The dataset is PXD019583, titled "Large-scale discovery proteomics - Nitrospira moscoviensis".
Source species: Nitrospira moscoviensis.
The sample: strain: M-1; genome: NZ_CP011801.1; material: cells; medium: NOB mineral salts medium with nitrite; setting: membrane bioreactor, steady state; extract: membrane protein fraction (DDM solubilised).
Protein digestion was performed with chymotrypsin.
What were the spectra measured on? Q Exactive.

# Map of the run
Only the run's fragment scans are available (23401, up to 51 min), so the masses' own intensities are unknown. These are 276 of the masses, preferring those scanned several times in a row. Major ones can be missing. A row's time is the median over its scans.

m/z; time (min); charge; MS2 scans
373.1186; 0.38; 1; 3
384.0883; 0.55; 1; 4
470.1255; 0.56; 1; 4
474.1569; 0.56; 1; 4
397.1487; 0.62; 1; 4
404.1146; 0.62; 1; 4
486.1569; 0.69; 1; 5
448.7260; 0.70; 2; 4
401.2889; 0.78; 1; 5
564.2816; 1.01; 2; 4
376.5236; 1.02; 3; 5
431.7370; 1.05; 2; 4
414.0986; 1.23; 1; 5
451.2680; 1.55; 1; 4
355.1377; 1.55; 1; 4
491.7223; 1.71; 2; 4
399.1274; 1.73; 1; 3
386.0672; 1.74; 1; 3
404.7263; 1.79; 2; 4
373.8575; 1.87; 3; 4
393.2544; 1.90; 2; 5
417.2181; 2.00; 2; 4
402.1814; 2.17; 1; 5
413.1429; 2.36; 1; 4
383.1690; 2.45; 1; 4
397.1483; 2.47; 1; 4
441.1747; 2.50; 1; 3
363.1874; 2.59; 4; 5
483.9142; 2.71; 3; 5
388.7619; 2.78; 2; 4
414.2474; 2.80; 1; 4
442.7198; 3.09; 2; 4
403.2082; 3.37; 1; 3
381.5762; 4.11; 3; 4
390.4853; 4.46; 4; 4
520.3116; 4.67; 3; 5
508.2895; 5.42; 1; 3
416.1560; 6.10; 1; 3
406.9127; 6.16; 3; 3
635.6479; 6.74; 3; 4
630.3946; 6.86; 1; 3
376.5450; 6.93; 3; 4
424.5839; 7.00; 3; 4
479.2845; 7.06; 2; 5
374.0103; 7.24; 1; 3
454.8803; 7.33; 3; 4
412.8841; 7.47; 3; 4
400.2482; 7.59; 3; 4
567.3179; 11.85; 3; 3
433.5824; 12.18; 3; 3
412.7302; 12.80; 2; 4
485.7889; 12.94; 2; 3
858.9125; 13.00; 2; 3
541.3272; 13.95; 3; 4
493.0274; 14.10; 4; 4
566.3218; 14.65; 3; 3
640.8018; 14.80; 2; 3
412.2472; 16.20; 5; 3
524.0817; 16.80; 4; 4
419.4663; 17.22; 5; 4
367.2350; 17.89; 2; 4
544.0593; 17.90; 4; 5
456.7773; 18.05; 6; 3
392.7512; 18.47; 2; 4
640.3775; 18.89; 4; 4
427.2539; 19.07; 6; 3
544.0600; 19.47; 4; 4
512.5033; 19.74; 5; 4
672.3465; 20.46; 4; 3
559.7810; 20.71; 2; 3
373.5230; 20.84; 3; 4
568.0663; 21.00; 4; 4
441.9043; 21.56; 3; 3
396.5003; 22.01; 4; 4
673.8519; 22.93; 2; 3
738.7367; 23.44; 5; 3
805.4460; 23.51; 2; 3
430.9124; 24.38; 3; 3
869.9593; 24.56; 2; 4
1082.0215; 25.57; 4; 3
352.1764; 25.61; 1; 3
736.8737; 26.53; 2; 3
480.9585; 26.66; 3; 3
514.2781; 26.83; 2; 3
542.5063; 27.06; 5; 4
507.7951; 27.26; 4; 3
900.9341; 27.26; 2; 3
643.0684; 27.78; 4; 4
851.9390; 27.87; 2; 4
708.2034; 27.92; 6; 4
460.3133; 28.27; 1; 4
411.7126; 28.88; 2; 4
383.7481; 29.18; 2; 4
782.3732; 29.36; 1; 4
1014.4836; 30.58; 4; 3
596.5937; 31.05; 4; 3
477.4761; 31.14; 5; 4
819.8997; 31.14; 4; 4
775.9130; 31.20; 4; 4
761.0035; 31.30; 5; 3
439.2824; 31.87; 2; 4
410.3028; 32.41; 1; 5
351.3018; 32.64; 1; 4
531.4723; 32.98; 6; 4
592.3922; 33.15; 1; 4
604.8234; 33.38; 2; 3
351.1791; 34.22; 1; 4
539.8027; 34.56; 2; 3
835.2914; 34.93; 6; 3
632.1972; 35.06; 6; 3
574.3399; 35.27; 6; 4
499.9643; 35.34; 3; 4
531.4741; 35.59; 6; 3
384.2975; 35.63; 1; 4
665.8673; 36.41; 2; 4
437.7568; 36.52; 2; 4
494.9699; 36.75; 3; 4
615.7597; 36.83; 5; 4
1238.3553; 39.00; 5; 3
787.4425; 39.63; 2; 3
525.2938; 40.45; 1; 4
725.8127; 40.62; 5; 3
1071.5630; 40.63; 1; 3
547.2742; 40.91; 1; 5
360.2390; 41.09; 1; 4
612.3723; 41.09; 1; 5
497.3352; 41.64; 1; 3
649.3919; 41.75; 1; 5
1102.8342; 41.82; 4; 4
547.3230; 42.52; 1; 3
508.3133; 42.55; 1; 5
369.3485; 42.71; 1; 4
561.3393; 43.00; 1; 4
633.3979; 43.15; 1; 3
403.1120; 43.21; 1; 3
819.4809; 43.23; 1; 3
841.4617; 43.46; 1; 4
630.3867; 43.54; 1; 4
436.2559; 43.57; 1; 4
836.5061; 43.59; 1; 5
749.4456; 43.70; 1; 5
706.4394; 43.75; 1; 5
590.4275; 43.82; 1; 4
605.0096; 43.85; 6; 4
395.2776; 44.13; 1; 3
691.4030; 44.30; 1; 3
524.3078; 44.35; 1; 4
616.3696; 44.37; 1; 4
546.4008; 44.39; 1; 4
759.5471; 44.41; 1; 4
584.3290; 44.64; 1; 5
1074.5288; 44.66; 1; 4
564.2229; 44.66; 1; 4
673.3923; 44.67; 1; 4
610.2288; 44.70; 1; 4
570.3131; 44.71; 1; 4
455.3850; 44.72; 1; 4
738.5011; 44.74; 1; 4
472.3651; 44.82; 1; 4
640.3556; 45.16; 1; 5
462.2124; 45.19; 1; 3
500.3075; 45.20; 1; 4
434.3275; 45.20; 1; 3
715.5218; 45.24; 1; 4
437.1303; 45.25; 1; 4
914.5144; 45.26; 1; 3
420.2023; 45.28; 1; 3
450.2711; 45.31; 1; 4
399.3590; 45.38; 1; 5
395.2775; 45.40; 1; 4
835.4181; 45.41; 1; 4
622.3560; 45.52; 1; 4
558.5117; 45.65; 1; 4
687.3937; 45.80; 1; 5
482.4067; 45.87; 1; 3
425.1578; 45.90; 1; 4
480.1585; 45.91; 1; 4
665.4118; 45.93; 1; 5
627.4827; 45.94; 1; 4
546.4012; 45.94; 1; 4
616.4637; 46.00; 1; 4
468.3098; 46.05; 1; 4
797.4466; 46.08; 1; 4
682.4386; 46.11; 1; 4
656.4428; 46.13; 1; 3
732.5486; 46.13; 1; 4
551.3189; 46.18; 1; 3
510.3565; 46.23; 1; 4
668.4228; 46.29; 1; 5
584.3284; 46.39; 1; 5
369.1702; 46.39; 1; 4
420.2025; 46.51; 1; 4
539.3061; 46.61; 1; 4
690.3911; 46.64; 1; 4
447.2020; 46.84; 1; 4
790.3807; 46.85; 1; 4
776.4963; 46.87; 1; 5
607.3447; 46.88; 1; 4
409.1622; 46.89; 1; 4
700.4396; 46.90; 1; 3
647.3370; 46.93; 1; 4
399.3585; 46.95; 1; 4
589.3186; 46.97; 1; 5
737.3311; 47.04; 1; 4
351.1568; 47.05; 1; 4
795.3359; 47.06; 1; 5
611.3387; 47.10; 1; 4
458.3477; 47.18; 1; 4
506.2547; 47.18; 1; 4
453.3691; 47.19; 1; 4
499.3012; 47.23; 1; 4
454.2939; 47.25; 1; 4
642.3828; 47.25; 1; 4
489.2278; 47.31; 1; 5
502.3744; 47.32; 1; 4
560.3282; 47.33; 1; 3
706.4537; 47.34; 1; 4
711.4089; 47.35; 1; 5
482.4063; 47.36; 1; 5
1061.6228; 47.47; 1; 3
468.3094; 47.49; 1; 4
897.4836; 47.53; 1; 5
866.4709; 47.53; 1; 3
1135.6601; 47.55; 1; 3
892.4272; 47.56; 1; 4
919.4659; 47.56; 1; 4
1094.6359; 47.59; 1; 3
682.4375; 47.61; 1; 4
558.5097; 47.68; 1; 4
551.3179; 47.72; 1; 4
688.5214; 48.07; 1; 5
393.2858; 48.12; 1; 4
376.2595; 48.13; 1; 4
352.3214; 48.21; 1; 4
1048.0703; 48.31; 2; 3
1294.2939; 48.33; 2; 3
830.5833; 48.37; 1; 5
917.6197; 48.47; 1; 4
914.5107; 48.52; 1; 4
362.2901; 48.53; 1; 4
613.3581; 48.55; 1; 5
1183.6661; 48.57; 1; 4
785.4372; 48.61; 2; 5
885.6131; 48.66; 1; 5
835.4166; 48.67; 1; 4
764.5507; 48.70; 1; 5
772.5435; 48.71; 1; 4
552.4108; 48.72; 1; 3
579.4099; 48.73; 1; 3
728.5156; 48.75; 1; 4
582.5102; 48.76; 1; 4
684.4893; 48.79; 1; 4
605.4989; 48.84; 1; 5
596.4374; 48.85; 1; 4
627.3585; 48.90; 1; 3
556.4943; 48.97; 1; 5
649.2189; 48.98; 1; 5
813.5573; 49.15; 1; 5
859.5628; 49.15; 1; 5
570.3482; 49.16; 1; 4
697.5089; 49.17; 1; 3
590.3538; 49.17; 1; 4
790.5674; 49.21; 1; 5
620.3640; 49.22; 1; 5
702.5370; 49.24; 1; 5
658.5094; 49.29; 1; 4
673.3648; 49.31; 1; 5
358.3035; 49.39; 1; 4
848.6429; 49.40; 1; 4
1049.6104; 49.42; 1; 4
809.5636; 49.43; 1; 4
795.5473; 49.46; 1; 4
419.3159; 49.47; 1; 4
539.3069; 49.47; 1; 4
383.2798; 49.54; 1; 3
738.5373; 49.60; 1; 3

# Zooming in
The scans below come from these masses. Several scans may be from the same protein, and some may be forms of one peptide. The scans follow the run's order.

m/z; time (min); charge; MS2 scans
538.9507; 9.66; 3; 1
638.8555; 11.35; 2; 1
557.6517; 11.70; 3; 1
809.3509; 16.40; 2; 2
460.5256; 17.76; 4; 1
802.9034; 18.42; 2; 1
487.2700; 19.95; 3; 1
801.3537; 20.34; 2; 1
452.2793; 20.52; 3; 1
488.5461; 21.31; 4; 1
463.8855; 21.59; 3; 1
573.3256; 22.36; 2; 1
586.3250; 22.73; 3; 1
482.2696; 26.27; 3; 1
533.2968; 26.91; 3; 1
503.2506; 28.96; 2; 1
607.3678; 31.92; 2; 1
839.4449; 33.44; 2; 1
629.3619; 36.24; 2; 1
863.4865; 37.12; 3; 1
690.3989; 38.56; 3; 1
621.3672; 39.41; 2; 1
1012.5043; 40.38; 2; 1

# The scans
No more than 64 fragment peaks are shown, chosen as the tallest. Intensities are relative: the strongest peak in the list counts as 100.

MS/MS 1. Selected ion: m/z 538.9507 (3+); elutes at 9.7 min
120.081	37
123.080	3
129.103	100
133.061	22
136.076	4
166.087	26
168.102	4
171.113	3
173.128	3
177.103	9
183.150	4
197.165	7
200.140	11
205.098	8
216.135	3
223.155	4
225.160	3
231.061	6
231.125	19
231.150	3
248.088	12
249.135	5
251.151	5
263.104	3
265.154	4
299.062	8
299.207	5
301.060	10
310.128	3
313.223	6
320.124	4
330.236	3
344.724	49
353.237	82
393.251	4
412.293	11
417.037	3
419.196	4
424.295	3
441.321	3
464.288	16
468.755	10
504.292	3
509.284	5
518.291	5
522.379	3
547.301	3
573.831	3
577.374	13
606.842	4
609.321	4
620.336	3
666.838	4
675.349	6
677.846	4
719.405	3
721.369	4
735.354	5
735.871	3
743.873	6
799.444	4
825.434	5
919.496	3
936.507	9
Leading candidate: KHLREANSKVGFDN 90%
Protein: Uncharacterized protein (NITMOv2_2413, A0A0K2GD02)
Assignments: Imm-F (120.08); y1 (133.06); y2-17 (231.06); y2 (248.09); b2-17 (249.14); b8^2 (468.76); b10-17^2 (573.83); y12-17^2 (666.84); y12^2 (675.35); y13-17^2 (735.35); y13^2 (743.87); b8 (936.51)

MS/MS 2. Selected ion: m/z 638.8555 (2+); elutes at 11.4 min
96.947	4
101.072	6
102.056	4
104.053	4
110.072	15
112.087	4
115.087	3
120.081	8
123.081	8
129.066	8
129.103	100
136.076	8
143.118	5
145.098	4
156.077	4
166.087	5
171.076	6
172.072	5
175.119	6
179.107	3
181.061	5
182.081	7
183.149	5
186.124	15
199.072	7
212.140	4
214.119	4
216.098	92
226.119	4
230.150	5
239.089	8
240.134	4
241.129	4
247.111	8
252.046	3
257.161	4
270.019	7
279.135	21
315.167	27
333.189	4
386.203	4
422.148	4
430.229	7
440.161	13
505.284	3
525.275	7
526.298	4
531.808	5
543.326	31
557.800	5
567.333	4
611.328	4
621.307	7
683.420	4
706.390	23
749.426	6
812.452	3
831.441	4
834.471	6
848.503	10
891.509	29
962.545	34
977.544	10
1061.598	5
Leading candidate: TNVAGKYPIGTR 99%
Protein: Small ribosomal subunit protein bS1 (rpsA, A0A0K2G782)
Assignments: internal AG-28 (101.07); Imm-R-17 (112.09); internal AG (129.07); Imm-Y (136.08); y1 (175.12); internal GK (186.12); b2-17 (199.07); internal NV (214.12); b2 (216.10); internal AGK (257.16); b3 (315.17); y3 (333.19); b4 (386.20); y5-17 (526.30); y5 (543.33); y6 (706.39); b8 (831.44); y8 (891.51); y9 (962.55)

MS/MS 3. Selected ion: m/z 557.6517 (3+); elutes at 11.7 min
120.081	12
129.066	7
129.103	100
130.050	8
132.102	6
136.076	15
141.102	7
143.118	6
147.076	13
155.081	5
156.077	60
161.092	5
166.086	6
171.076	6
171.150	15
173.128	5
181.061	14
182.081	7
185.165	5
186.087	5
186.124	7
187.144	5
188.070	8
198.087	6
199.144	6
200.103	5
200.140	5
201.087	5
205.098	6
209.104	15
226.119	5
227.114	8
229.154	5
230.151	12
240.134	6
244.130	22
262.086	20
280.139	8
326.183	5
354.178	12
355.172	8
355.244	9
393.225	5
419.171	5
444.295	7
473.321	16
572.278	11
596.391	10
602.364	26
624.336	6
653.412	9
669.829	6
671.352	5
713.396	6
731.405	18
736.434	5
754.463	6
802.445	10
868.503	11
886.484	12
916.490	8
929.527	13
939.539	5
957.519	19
Leading candidate: VVRLQGTNAEEGRKL via the M+1 peak 99%
Protein: Succinate--CoA ligase [ADP-forming] subunit beta (sucC, A0A0K2G945)
Assignments: y1 (132.10); a2 (171.15); b2 (199.14); y3-17^2 (200.14); b3 (355.24); y4 (473.32); b5 (596.39); y5 (602.36); b6 (653.41); y6-18 (713.40); y6 (731.41); b7 (754.46); y7 (802.45); b8 (868.50); y8 (916.49); b9 (939.54)

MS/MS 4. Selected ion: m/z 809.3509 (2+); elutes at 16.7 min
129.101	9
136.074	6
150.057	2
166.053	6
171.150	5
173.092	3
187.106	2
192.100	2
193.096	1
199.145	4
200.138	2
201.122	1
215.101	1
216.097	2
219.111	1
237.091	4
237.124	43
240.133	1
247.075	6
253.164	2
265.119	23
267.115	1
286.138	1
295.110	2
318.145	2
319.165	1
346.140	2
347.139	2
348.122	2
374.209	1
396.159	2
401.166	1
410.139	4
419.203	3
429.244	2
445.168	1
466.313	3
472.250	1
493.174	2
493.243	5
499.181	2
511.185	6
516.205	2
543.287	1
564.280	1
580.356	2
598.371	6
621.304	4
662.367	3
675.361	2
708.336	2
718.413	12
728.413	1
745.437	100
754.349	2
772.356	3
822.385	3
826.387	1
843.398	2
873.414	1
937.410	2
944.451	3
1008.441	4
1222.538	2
Leading candidate: TYMDVADNSGAKQAM[+15.9949] 99%
Protein: Large ribosomal subunit protein uL14 (rplN, A0A0K2G9V3)
Assignments: Imm-Y (136.07); y1 (166.05); y2-64 (173.09); internal SGA (216.10); y2 (237.09); a2 (237.12); b2 (265.12); internal DVA (286.14); y3-18 (347.14); y3-17 (348.12); b3 (396.16); internal DVAD (401.17); internal YMD (410.14); y4-64 (429.24); b4-18 (493.17); y4 (493.24); b4 (511.19); y5 (564.28); y6 (621.30); y7 (708.34); y8 (822.39); y9 (937.41); y10-64 (944.45); y10 (1008.44); y12 (1222.54)

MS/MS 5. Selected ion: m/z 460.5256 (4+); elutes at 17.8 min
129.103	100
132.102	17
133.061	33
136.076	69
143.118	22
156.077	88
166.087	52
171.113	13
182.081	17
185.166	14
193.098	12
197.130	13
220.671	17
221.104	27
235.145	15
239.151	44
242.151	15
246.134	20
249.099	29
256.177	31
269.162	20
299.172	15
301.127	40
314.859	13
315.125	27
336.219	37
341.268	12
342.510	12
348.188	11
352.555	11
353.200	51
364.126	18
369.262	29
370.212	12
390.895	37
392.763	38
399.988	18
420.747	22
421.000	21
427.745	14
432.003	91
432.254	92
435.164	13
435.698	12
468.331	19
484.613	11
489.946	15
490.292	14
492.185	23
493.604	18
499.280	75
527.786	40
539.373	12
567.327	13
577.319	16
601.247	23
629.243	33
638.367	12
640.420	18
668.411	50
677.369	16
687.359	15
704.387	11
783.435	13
Leading candidate: VRIVAEDRDVIRRQL via the M+1 peak 99%
Protein: Uncharacterized protein (NITMOv2_2413, A0A0K2GD02)
Assignments: y1 (132.10); b2-17 (239.15); y2-18 (242.15); b2 (256.18); a3 (341.27); y8^3 (352.56); b3 (369.26); y9^3 (390.90); y6^2 (392.76); b4 (468.33); b9^2 (527.79); b5 (539.37); b10^2 (577.32); a6 (640.42); b6 (668.41); y11-17^2 (677.37); b7 (783.44)

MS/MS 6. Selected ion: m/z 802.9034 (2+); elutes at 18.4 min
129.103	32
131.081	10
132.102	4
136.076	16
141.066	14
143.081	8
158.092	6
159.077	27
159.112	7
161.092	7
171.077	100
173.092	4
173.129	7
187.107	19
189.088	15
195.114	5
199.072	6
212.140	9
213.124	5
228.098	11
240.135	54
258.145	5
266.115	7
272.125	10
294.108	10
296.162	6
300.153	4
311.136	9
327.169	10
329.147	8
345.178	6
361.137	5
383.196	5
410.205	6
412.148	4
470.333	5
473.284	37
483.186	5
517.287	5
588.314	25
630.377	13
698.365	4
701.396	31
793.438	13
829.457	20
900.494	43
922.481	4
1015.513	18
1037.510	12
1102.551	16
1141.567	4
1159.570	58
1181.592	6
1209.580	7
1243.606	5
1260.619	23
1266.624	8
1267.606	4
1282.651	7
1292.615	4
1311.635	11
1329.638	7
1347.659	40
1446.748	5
Leading candidate: GTVSTGSDAQLDRNAL 99%
Protein: Small ribosomal subunit protein bS1 (rpsA, A0A0K2G782)
Assignments: a2 (131.08); y1 (132.10); b2-18 (141.07); b2 (159.08); internal VS-28 (159.11); internal ST-28 (161.09); internal ST-18 (171.08); internal VS (187.11); internal ST (189.09); b3-18 (240.14); b3 (258.15); y3-17 (300.15); b4-18 (327.17); b4 (345.18); internal TGSD (361.14); y4 (473.28); y5 (588.31); y6 (701.40); y7 (829.46); y8 (900.49); y9 (1015.51); y10 (1102.55); y11-18 (1141.57); y11 (1159.57); y12-17 (1243.61); y12 (1260.62); y13-18 (1329.64); y13 (1347.66)

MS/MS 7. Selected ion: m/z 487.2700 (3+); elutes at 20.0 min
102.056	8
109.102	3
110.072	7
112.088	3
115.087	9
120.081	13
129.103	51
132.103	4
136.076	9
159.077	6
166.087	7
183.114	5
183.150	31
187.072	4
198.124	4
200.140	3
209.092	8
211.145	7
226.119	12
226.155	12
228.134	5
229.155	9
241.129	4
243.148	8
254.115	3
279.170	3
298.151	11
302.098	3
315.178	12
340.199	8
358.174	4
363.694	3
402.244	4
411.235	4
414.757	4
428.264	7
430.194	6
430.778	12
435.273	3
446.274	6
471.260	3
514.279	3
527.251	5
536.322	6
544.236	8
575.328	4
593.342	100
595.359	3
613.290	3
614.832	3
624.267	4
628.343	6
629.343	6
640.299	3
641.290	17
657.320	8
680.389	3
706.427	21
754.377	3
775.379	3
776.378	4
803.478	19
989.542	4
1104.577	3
Leading candidate: INKDGEPIGTRIF 99%
Protein: Large ribosomal subunit protein uL14 (rplN, A0A0K2G9V3)
Assignments: Imm-E (102.06); Imm-R-17 (112.09); Imm-F (120.08); y1 (166.09); a2 (200.14); b2 (228.13); y2 (279.17); internal DGE (302.10); internal GTR (315.18); internal NKD (358.17); y7^2 (402.24); internal IGTR (428.26); internal KDGE (430.19); y3 (435.27); b4 (471.26); y4 (536.32); y5-18 (575.33); y5 (593.34); b6-17 (640.30); b6 (657.32); y6 (706.43); b7 (754.38); y7 (803.48); y9 (989.54); y10 (1104.58)

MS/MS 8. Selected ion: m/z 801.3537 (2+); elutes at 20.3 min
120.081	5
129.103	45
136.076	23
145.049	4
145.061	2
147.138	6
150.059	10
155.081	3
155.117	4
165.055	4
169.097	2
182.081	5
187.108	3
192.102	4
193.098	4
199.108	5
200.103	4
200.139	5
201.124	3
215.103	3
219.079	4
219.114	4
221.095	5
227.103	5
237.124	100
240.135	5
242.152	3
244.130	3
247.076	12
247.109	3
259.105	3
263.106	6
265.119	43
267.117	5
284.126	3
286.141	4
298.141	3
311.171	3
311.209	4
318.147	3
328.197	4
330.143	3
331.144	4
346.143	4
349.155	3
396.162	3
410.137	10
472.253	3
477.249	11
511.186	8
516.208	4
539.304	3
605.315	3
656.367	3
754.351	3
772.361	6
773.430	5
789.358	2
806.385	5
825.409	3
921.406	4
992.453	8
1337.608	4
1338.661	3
Relative to scan 4, the neutral mass is about 15.99 Da lighter. Recurring here: scan 4's b2, b3 and b4. Moved by the same mass: that scan's y1 to 150.06, y2 to 221.10, y4 to 477.25, y6 to 605.32, y8 to 806.39.
Leading candidate: TYMDVADNSGAKQAM 99%
Protein: Large ribosomal subunit protein uL14 (rplN, A0A0K2G9V3)
Assignments: Imm-Y (136.08); internal SG (145.06); y1 (150.06); internal DV-28 (187.11); internal QA (200.10); internal AK (200.14); internal DV (215.10); internal MD-28 (219.08); y2 (221.10); a2 (237.12); internal MD (247.08); b2-18 (247.11); internal NSG (259.11); b2 (265.12); internal DVA (286.14); internal AKQ (328.20); internal NSGA (330.14); y3-18 (331.14); internal MDV (346.14); y3 (349.16); b3 (396.16); internal YMD (410.14); y4 (477.25); b4 (511.19); y6 (605.32); y8-17 (789.36); y8 (806.39); y9 (921.41); y10 (992.45); y13 (1337.61)

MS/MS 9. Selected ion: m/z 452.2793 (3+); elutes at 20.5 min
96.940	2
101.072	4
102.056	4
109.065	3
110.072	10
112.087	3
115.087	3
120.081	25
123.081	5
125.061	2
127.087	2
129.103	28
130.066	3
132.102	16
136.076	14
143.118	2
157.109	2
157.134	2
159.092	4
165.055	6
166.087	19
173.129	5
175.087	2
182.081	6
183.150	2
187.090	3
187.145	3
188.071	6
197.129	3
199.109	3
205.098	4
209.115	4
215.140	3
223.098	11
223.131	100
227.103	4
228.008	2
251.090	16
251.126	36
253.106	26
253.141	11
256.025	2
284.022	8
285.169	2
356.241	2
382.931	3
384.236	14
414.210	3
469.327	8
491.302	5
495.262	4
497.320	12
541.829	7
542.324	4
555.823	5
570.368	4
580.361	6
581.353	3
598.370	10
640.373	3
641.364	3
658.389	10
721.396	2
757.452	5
Leading candidate: RIGGITVQREIL 99%
Protein: Putative Glycogen debranching enzyme (NITMOv2_0997, A0A0K2G9A0)
Assignments: Imm-Q (101.07); Imm-E (102.06); Imm-R-17 (112.09); b2-17^2 (127.09); y1 (132.10); a4 (356.24); b4 (384.24); a5 (469.33); b9^2 (491.30); b5 (497.32); b10^2 (555.82); b6-18 (580.36); b6 (598.37); y5-18 (640.37); y5-17 (641.36); y5 (658.39); y6 (757.45)

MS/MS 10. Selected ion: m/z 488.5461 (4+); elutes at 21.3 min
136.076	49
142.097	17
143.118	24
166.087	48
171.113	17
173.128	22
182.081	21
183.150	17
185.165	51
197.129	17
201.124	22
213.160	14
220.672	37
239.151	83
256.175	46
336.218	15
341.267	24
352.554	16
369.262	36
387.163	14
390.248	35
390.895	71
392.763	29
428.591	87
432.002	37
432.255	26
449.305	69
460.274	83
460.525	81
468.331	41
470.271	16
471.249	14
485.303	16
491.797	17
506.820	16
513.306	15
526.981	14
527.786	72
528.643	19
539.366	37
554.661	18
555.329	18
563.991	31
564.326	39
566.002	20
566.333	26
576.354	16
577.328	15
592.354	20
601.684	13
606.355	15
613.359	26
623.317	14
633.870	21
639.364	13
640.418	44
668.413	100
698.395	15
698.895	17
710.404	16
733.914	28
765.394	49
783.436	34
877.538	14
Leading candidate: VRIVAEDRDVIRRQLL 99%
Protein: Uncharacterized protein (NITMOv2_2413, A0A0K2GD02)
Assignments: internal VA-28 (143.12); internal VA (171.11); internal IV-28 (185.17); internal IV (213.16); b2-17 (239.15); b2 (256.18); a3 (341.27); b3 (369.26); internal DRD (387.16); y9^3 (390.25); y10^3 (428.59); y7^2 (449.31); b4 (468.33); b8^2 (470.27); y8^2 (506.82); b13^3 (526.98); b9^2 (527.79); b5 (539.37); y14^3 (566.00); y14^3 13C (566.33); y9-17^2 (576.35); b10^2 (577.33); b11^2 (633.87); a6 (640.42); b6 (668.41); y11-17^2 (698.40); y11-17^2 13C (698.90); y12-17^2 (733.91); b7 (783.44)

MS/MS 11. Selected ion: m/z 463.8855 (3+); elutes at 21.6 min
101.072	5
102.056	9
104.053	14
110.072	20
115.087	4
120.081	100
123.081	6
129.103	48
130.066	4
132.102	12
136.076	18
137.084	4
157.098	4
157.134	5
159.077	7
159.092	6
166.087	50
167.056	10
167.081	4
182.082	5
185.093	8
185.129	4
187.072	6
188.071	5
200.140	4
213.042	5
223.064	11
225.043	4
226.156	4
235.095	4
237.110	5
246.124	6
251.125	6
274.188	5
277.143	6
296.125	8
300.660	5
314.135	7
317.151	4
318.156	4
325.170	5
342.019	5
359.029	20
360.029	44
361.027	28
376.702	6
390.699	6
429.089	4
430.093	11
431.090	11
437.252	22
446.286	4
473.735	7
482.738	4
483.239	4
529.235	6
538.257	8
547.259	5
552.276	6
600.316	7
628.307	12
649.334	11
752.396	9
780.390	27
Leading candidate: SWGRVGHPSEMF 60%
Protein: Small ribosomal subunit protein bS1 (rpsA, A0A0K2G782), if the peptide is right
Assignments: Imm-E (102.06); Imm-M (104.05); Imm-H (110.07); Imm-F (120.08); Imm-W (159.09); y1 (166.09); a2 (246.12); internal PSE-18 (296.13); internal PSE (314.14); b7^2 (390.70); b9-18^2 (473.74); b9^2 (482.74); b9^2 13C (483.24); b10-18^2 (538.26); b10^2 (547.26); a7 (752.40); b7 (780.39)

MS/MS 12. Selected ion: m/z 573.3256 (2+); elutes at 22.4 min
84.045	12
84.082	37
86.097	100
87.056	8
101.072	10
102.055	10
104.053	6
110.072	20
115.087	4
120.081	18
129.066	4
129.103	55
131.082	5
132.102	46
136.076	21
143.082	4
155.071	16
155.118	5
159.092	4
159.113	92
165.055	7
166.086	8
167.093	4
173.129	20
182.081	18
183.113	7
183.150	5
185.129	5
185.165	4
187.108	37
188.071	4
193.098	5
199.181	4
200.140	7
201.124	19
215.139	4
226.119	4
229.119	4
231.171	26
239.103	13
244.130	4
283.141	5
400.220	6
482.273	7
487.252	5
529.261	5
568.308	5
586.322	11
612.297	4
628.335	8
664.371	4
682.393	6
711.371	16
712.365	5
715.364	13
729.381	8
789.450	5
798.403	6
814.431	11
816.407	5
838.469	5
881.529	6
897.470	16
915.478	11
Leading candidate: SVGDKVEVTVL 99%
Protein: Small ribosomal subunit protein bS1 (rpsA, A0A0K2G782)
Assignments: Imm-E-18 (84.05); Imm-K-17 (84.08); Imm-L/I (86.10); Imm-E (102.06); y1 (132.10); a2 (159.11); internal VT-28 (173.13); internal VT-18 (183.11); b2 (187.11); internal VT (201.12); b3-18 (226.12); internal VE (229.12); y2 (231.17); b3 (244.13); internal VGDK (400.22); b5 (487.25); b6-18 (568.31); b6 (586.32); b7 (715.36); b8 (814.43); b9-18 (897.47); b9 (915.48)

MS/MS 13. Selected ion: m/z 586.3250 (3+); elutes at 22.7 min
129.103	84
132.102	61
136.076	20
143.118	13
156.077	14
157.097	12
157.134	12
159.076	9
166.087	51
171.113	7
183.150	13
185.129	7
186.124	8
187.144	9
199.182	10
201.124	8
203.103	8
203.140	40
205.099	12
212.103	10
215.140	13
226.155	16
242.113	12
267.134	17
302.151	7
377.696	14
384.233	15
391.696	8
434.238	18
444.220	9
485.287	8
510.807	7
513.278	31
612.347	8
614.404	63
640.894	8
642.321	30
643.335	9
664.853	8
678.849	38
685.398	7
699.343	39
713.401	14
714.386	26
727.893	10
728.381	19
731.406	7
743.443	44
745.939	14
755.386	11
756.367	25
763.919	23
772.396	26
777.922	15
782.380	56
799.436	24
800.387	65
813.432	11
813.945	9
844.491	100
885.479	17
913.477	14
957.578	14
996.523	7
Leading candidate: RNLEEGTITEGRVVAL 99%
Protein: Small ribosomal subunit protein bS1 (rpsA, A0A0K2G782)
Assignments: y1 (132.10); internal VA-28 (143.12); internal GT (159.08); internal VA (171.11); y2-18 (185.13); internal TI-28 (187.14); y2 (203.14); internal TI (215.14); b3 (384.23); b7-18^2 (391.70); internal TEGR (444.22); a4 (485.29); b4 (513.28); y6 (614.40); b5 (642.32); b12^2 (678.85); b6 (699.34); b13^2 (728.38); y7 (743.44); a7 (772.40); b14^2 (777.92); b7-18 (782.38); b7 (800.39); b15^2 (813.43); y8 (844.49); a8 (885.48); b8 (913.48); y9 (957.58); b9-18 (996.52)

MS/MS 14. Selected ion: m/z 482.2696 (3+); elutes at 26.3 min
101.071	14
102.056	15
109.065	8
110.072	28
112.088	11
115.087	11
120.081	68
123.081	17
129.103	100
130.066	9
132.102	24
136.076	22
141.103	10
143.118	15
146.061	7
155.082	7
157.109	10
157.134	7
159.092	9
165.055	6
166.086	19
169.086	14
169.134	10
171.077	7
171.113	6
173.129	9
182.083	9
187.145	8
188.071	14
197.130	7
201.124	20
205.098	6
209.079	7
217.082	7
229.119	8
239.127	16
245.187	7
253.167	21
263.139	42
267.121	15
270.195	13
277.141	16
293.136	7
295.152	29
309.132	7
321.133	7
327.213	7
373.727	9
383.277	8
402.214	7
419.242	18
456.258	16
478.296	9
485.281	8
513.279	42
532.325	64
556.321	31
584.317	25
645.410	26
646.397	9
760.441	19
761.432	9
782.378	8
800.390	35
Leading candidate: RIGEGATDILRPF 99%
Protein: Putative Acyl-CoA dehydrogenase (NITMOv2_0068, A0A0K2G6F5)
Assignments: Imm-E (102.06); Imm-R-17 (112.09); Imm-F (120.08); y1 (166.09); b2-17 (253.17); y2 (263.14); b2 (270.20); b3 (327.21); internal ILR (383.28); y3-17 (402.21); y3 (419.24); b4 (456.26); a5 (485.28); b5 (513.28); y4 (532.33); a6 (556.32); b6 (584.32); y5 (645.41); y6 (760.44); b8-18 (782.38); b8 (800.39)

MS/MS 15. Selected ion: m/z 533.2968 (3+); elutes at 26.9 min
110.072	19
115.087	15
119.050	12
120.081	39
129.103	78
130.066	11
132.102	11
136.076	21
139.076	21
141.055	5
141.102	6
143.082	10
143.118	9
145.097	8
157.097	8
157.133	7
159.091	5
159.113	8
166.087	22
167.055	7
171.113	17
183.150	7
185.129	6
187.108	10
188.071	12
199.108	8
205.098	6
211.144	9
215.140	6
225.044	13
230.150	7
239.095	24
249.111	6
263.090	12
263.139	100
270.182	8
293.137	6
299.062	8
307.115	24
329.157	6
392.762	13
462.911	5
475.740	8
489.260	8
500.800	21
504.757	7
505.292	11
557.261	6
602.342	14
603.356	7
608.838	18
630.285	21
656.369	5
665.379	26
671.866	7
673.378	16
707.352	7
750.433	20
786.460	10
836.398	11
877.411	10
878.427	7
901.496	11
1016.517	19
Leading candidate: AAIPTKDDLAQRLW 90%
Protein: Putative Glycogen debranching enzyme (NITMOv2_0997, A0A0K2G9A0)
Assignments: a2 (115.09); b2 (143.08); Imm-W (159.09); y1 (205.10); y4 (602.34); y11^2 (671.87); y5 (673.38); y6 (786.46); y7 (901.50); y8 (1016.52)

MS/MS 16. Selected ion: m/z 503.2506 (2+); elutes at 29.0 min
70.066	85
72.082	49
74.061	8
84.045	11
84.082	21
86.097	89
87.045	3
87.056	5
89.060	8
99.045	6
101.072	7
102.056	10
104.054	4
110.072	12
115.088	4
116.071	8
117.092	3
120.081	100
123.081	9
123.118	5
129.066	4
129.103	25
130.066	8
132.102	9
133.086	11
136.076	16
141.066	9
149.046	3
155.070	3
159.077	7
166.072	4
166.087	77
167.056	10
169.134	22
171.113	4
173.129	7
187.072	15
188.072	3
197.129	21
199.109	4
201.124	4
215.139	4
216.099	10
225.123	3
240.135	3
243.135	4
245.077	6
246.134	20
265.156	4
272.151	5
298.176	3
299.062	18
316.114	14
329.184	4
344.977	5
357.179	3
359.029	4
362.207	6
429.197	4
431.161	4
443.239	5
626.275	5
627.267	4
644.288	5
Leading candidate: ADELNTPVF 95%
Protein: Succinate--CoA ligase [ADP-forming] subunit beta (sucC, A0A0K2G945)
Assignments: Imm-P (70.07); Imm-V (72.08); Imm-T (74.06); Imm-E-18 (84.05); Imm-L/I (86.10); Imm-N (87.06); Imm-E (102.06); Imm-F (120.08); a2 (159.08); y1 (166.09); internal PV-28 (169.13); internal TP-28 (171.11); b2 (187.07); internal PV (197.13); internal TP (199.11); internal EL-28 (215.14); internal NT (216.10); internal EL-18 (225.12); internal EL (243.14); internal DE (245.08); y2 (265.16); internal TPV (298.18); b3 (316.11); internal LNT (329.18); internal ELN (357.18); y3 (362.21); b4 (429.20); b6-18 (626.28); b6-17 (627.27); b6 (644.29)

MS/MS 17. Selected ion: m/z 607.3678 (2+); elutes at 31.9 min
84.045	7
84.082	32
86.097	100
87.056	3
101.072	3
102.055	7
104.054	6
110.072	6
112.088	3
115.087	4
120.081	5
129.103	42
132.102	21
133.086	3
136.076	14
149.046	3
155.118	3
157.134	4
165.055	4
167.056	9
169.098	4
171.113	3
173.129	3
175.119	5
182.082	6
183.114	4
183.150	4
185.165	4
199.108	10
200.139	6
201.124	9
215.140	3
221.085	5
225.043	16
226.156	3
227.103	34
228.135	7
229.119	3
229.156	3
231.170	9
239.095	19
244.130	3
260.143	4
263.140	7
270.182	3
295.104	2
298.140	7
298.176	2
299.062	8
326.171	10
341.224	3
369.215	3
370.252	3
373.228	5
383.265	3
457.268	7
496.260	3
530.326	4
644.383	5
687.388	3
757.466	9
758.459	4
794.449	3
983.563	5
Leading candidate: MKIISLAPEVL 75%
Protein: Large ribosomal subunit protein uL14 (rplN, A0A0K2G9V3), if the peptide is right
Assignments: Imm-E-18 (84.05); Imm-K-17 (84.08); Imm-L/I (86.10); Imm-E (102.06); Imm-M (104.05); y1 (132.10); y2 (231.17); b2 (260.14); internal APE (298.14); internal PEV (326.17); internal SLAP (369.22); b3 (373.23); y4 (457.27); b7 (757.47); b9 (983.56)

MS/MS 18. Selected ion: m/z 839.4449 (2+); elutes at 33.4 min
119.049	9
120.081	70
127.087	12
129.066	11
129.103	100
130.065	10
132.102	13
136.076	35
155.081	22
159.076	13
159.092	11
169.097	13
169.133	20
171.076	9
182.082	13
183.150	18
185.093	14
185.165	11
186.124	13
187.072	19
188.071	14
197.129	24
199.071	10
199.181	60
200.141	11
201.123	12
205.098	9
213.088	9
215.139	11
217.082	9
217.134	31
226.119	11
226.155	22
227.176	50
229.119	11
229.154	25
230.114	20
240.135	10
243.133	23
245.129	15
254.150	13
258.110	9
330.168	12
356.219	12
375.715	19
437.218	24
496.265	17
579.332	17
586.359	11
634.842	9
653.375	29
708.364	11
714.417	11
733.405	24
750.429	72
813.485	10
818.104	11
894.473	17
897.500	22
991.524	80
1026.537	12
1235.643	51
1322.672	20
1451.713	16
Leading candidate: ILESPFPSVEAVARY 99%
Protein: Serine aminopeptidase S33 domain-containing protein (NITMOv2_4550, A0A0K2GJ96)
Assignments: Imm-F (120.08); Imm-Y (136.08); y1 (182.08); a2 (199.18); b2 (227.18); internal LES (330.17); b3 (356.22); y9^2 (496.27); y5 (579.33); y6 (708.36); y8 (894.47); y9 (991.52); y11 (1235.64); y12 (1322.67); y13 (1451.71)

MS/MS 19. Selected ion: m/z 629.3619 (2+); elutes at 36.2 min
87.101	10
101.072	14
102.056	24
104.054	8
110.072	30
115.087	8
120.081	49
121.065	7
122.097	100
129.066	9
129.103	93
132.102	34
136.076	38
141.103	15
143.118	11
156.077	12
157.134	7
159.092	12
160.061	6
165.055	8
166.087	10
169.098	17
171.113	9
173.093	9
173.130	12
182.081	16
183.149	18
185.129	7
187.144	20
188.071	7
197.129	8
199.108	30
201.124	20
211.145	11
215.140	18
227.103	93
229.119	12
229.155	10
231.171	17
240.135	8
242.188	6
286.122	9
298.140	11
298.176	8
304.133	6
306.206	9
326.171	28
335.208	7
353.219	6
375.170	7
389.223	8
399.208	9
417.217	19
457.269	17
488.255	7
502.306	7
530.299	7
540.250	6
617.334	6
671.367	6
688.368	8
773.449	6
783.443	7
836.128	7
Leading candidate: [+27.9949]-M[+15.9949]KIISLAPEVL 25% or M[+15.9949]K[+27.9949]IISLAPEVL 15%
These differ only in where the modification sits.
Protein: Large ribosomal subunit protein uL14 (rplN, A0A0K2G9V3), if the peptide is right
Assignments, taking the likeliest candidate: Imm-E (102.06); Imm-M (104.05); y1 (132.10); y2 (231.17); b2-64 (240.14); b2-18 (286.12); b2 (304.13); b3-64 (353.22); a3 (389.22); b3-18 (399.21); b3 (417.22); y4 (457.27); a4 (502.31); b4 (530.30); b5 (617.33); b7-18 (783.44)

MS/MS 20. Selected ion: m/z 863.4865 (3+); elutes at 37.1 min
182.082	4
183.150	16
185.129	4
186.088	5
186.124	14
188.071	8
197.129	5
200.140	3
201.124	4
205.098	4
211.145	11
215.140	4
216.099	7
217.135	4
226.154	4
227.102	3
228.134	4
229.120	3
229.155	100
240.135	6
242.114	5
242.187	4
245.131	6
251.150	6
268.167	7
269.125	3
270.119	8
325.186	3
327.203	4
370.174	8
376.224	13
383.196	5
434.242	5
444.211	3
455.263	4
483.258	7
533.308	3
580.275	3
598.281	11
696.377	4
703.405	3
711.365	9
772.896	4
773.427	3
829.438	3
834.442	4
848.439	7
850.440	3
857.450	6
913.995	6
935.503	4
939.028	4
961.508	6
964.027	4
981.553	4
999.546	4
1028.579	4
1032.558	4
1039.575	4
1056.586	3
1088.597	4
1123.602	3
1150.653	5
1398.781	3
Leading candidate: LPGSQIDLHPVRDLDGLVGKTFPL via the M+1 peak 90%
Protein: Small ribosomal subunit protein bS1 (rpsA, A0A0K2G782)
Assignments: a2 (183.15); internal GK (186.12); internal PV (197.13); internal ID-28 (201.12); b2 (211.15); internal SQ (216.10); internal FP-28 (217.14); internal ID (229.12); y2 (229.16); internal PGS (242.11); internal FP (245.13); internal LH (251.15); b3 (268.17); internal GLVG (327.20); internal PGSQ (370.17); y3 (376.22); internal GKTF (434.24); internal SQID (444.21); a5 (455.26); b5 (483.26); internal PGSQID (598.28); b7 (711.37); b16-18^2 (848.44); b16^2 (857.45); b17^2 (914.00); b9 (961.51); y10-18 (1028.58)

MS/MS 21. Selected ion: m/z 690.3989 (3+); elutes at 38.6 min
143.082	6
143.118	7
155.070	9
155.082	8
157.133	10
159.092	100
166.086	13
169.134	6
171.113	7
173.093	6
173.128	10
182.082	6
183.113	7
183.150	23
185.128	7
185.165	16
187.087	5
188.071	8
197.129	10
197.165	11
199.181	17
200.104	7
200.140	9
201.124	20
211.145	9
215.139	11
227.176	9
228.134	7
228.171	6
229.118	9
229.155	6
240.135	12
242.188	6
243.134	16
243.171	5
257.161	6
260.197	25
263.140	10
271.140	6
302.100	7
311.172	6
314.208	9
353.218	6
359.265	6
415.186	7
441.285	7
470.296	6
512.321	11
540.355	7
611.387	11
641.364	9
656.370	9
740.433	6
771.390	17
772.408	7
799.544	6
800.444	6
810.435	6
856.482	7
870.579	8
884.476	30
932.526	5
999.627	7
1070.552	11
Leading candidate: KLEVADDLWEAAQKIVKL 90%
Protein: Succinate--CoA ligase [ADP-forming] subunit beta (sucC, A0A0K2G945)
Assignments: Imm-W (159.09); b2 (242.19); y2-17 (243.17); y2 (260.20); internal AAQ (271.14); internal ADD (302.10); b3-18 (353.22); y3 (359.27); internal EVAD (415.19); internal AQKI (441.29); b4 (470.30); b6 (656.37); b7 (771.39); y7 (799.54); y14^2 (800.44); a8 (856.48); y8 (870.58); b8 (884.48); y9 (999.63); b9 (1070.55)

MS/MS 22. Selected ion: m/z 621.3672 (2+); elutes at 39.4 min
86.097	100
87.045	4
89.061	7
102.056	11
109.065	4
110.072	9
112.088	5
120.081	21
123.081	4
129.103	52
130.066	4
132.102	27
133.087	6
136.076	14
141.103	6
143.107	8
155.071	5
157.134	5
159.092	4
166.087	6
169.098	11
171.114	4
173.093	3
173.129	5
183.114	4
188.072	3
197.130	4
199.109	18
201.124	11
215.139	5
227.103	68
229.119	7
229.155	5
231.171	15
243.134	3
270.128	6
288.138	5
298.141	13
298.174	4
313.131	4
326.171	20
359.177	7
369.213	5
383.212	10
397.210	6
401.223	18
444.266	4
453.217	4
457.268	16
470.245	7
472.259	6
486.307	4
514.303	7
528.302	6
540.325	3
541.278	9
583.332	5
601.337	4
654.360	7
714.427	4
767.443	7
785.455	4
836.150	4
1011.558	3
Leading candidate: [+27.9949]-MKIISLAPEVL 60% or MK[+27.9949]IISLAPEVL 30%
These differ only in where the modification sits.
Protein: Large ribosomal subunit protein uL14 (rplN, A0A0K2G9V3)
Assignments, taking the likeliest candidate: Imm-L/I (86.10); Imm-E (102.06); y1 (132.10); y2 (231.17); b2-18 (270.13); b2 (288.14); internal APE (298.14); internal PEV (326.17); internal SLAP (369.21); b3-18 (383.21); internal APEV (397.21); b3 (401.22); y4 (457.27); b4 (514.30); y5 (528.30); b5-18 (583.33); b5 (601.34); b6 (714.43); b7-18 (767.44); b7 (785.46); b9 (1011.56)

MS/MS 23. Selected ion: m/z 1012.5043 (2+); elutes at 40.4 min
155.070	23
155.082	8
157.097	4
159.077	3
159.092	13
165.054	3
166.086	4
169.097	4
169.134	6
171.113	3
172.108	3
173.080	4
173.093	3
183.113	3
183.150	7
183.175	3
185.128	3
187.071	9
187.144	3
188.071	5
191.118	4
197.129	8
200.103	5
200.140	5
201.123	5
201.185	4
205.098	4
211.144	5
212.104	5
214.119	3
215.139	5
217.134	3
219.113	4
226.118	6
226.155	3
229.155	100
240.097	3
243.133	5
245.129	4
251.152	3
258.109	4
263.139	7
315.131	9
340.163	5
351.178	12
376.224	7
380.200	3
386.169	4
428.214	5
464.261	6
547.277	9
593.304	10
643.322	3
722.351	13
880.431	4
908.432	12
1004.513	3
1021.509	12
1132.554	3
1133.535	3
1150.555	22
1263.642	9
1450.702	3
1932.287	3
Leading candidate: VNHLEEWLEIGEQAFPL 90%
Protein: Putative Glycogen debranching enzyme (NITMOv2_0997, A0A0K2G9A0)
Assignments: internal GE-28 (159.08); Imm-W (159.09); internal IG (171.11); internal QA-28 (172.11); internal GE (187.07); internal AF-28 (191.12); internal QA (200.10); y2-18 (211.14); b2 (214.12); internal LE-28 (215.14); internal FP-28 (217.13); internal AF (219.11); y2 (229.16); internal EQ-18 (240.10); internal LE (243.13); internal FP (245.13); internal HL (251.15); internal EQ (258.11); internal GEQ (315.13); b3 (351.18); y3 (376.22); internal GEQA (386.17); internal IGEQ (428.21); b4 (464.26); b5 (593.30); b6 (722.35); a7 (880.43); b7 (908.43); b8 (1021.51); b9-18 (1132.55); b9-17 (1133.54); b9 (1150.56); b10 (1263.64)

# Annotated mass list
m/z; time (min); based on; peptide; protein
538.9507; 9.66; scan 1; KHLREANSKVGFDN; Uncharacterized protein (A0A0K2GD02)
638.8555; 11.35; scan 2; TNVAGKYPIGTR; rpsA
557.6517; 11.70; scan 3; VVRLQGTNAEEGRKL via the M+1 peak; sucC
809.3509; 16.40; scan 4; TYMDVADNSGAKQAM[+15.9949]; rplN
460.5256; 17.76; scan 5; VRIVAEDRDVIRRQL via the M+1 peak; Uncharacterized protein (A0A0K2GD02)
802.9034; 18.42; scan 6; GTVSTGSDAQLDRNAL; rpsA
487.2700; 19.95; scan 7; INKDGEPIGTRIF; rplN
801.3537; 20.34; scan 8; TYMDVADNSGAKQAM; rplN
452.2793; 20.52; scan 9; RIGGITVQREIL; Putative Glycogen debranching enzyme (A0A0K2G9A0)
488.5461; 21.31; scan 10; VRIVAEDRDVIRRQLL; Uncharacterized protein (A0A0K2GD02)
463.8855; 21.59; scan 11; SWGRVGHPSEMF (uncertain); rpsA, if the peptide is right
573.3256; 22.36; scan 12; SVGDKVEVTVL; rpsA
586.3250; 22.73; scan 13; RNLEEGTITEGRVVAL; rpsA
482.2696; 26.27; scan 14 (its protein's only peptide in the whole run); RIGEGATDILRPF; Putative Acyl-CoA dehydrogenase (A0A0K2G6F5) (rests on one peptide)
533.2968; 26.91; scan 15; AAIPTKDDLAQRLW; Putative Glycogen debranching enzyme (A0A0K2G9A0)
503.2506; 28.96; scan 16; ADELNTPVF; sucC
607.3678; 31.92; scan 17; MKIISLAPEVL (uncertain); rplN, if the peptide is right
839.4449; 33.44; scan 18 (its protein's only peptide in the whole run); ILESPFPSVEAVARY; Serine aminopeptidase S33 domain-containing protein (A0A0K2GJ96) (rests on one peptide)
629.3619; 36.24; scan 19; [+27.9949]-M[+15.9949]KIISLAPEVL (only a guess); rplN, if the peptide is right
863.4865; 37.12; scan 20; LPGSQIDLHPVRDLDGLVGKTFPL via the M+1 peak; rpsA
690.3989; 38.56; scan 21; KLEVADDLWEAAQKIVKL; sucC
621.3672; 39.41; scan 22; [+27.9949]-MKIISLAPEVL (site uncertain); rplN
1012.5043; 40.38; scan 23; VNHLEEWLEIGEQAFPL; Putative Glycogen debranching enzyme (A0A0K2G9A0)

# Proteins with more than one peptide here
- Scans 1, 5 and 10: 3 peptides of Uncharacterized protein (NITMOv2_2413, A0A0K2GD02). These scans cover residues 61-76 and 87-100 of its 100 residues.
- Scans 2, 6, 12, 13 and 20: 5 peptides of Small ribosomal subunit protein bS1 (rpsA, A0A0K2G782). These scans cover residues 2-17, 26-41, 139-162, 244-254 and 276-287 of its 569 residues. Scan 11 may belong here too.
- Scans 3, 16 and 21: 3 peptides of Succinate--CoA ligase [ADP-forming] subunit beta (sucC, A0A0K2G945). These scans cover residues 35-43, 349-363 and 370-387 of its 392 residues.
- Scans 4, 7, 8 and 22: 3 peptides of Large ribosomal subunit protein uL14 (rplN, A0A0K2G9V3). These scans cover residues 6-20, 87-99 and 112-122 of its 122 residues. Scans 17 and 19 may belong here too.
- Scans 9, 15 and 23: 3 peptides of Putative Glycogen debranching enzyme (NITMOv2_0997, A0A0K2G9A0). These scans cover residues 59-75, 106-117 and 264-277 of its 669 residues.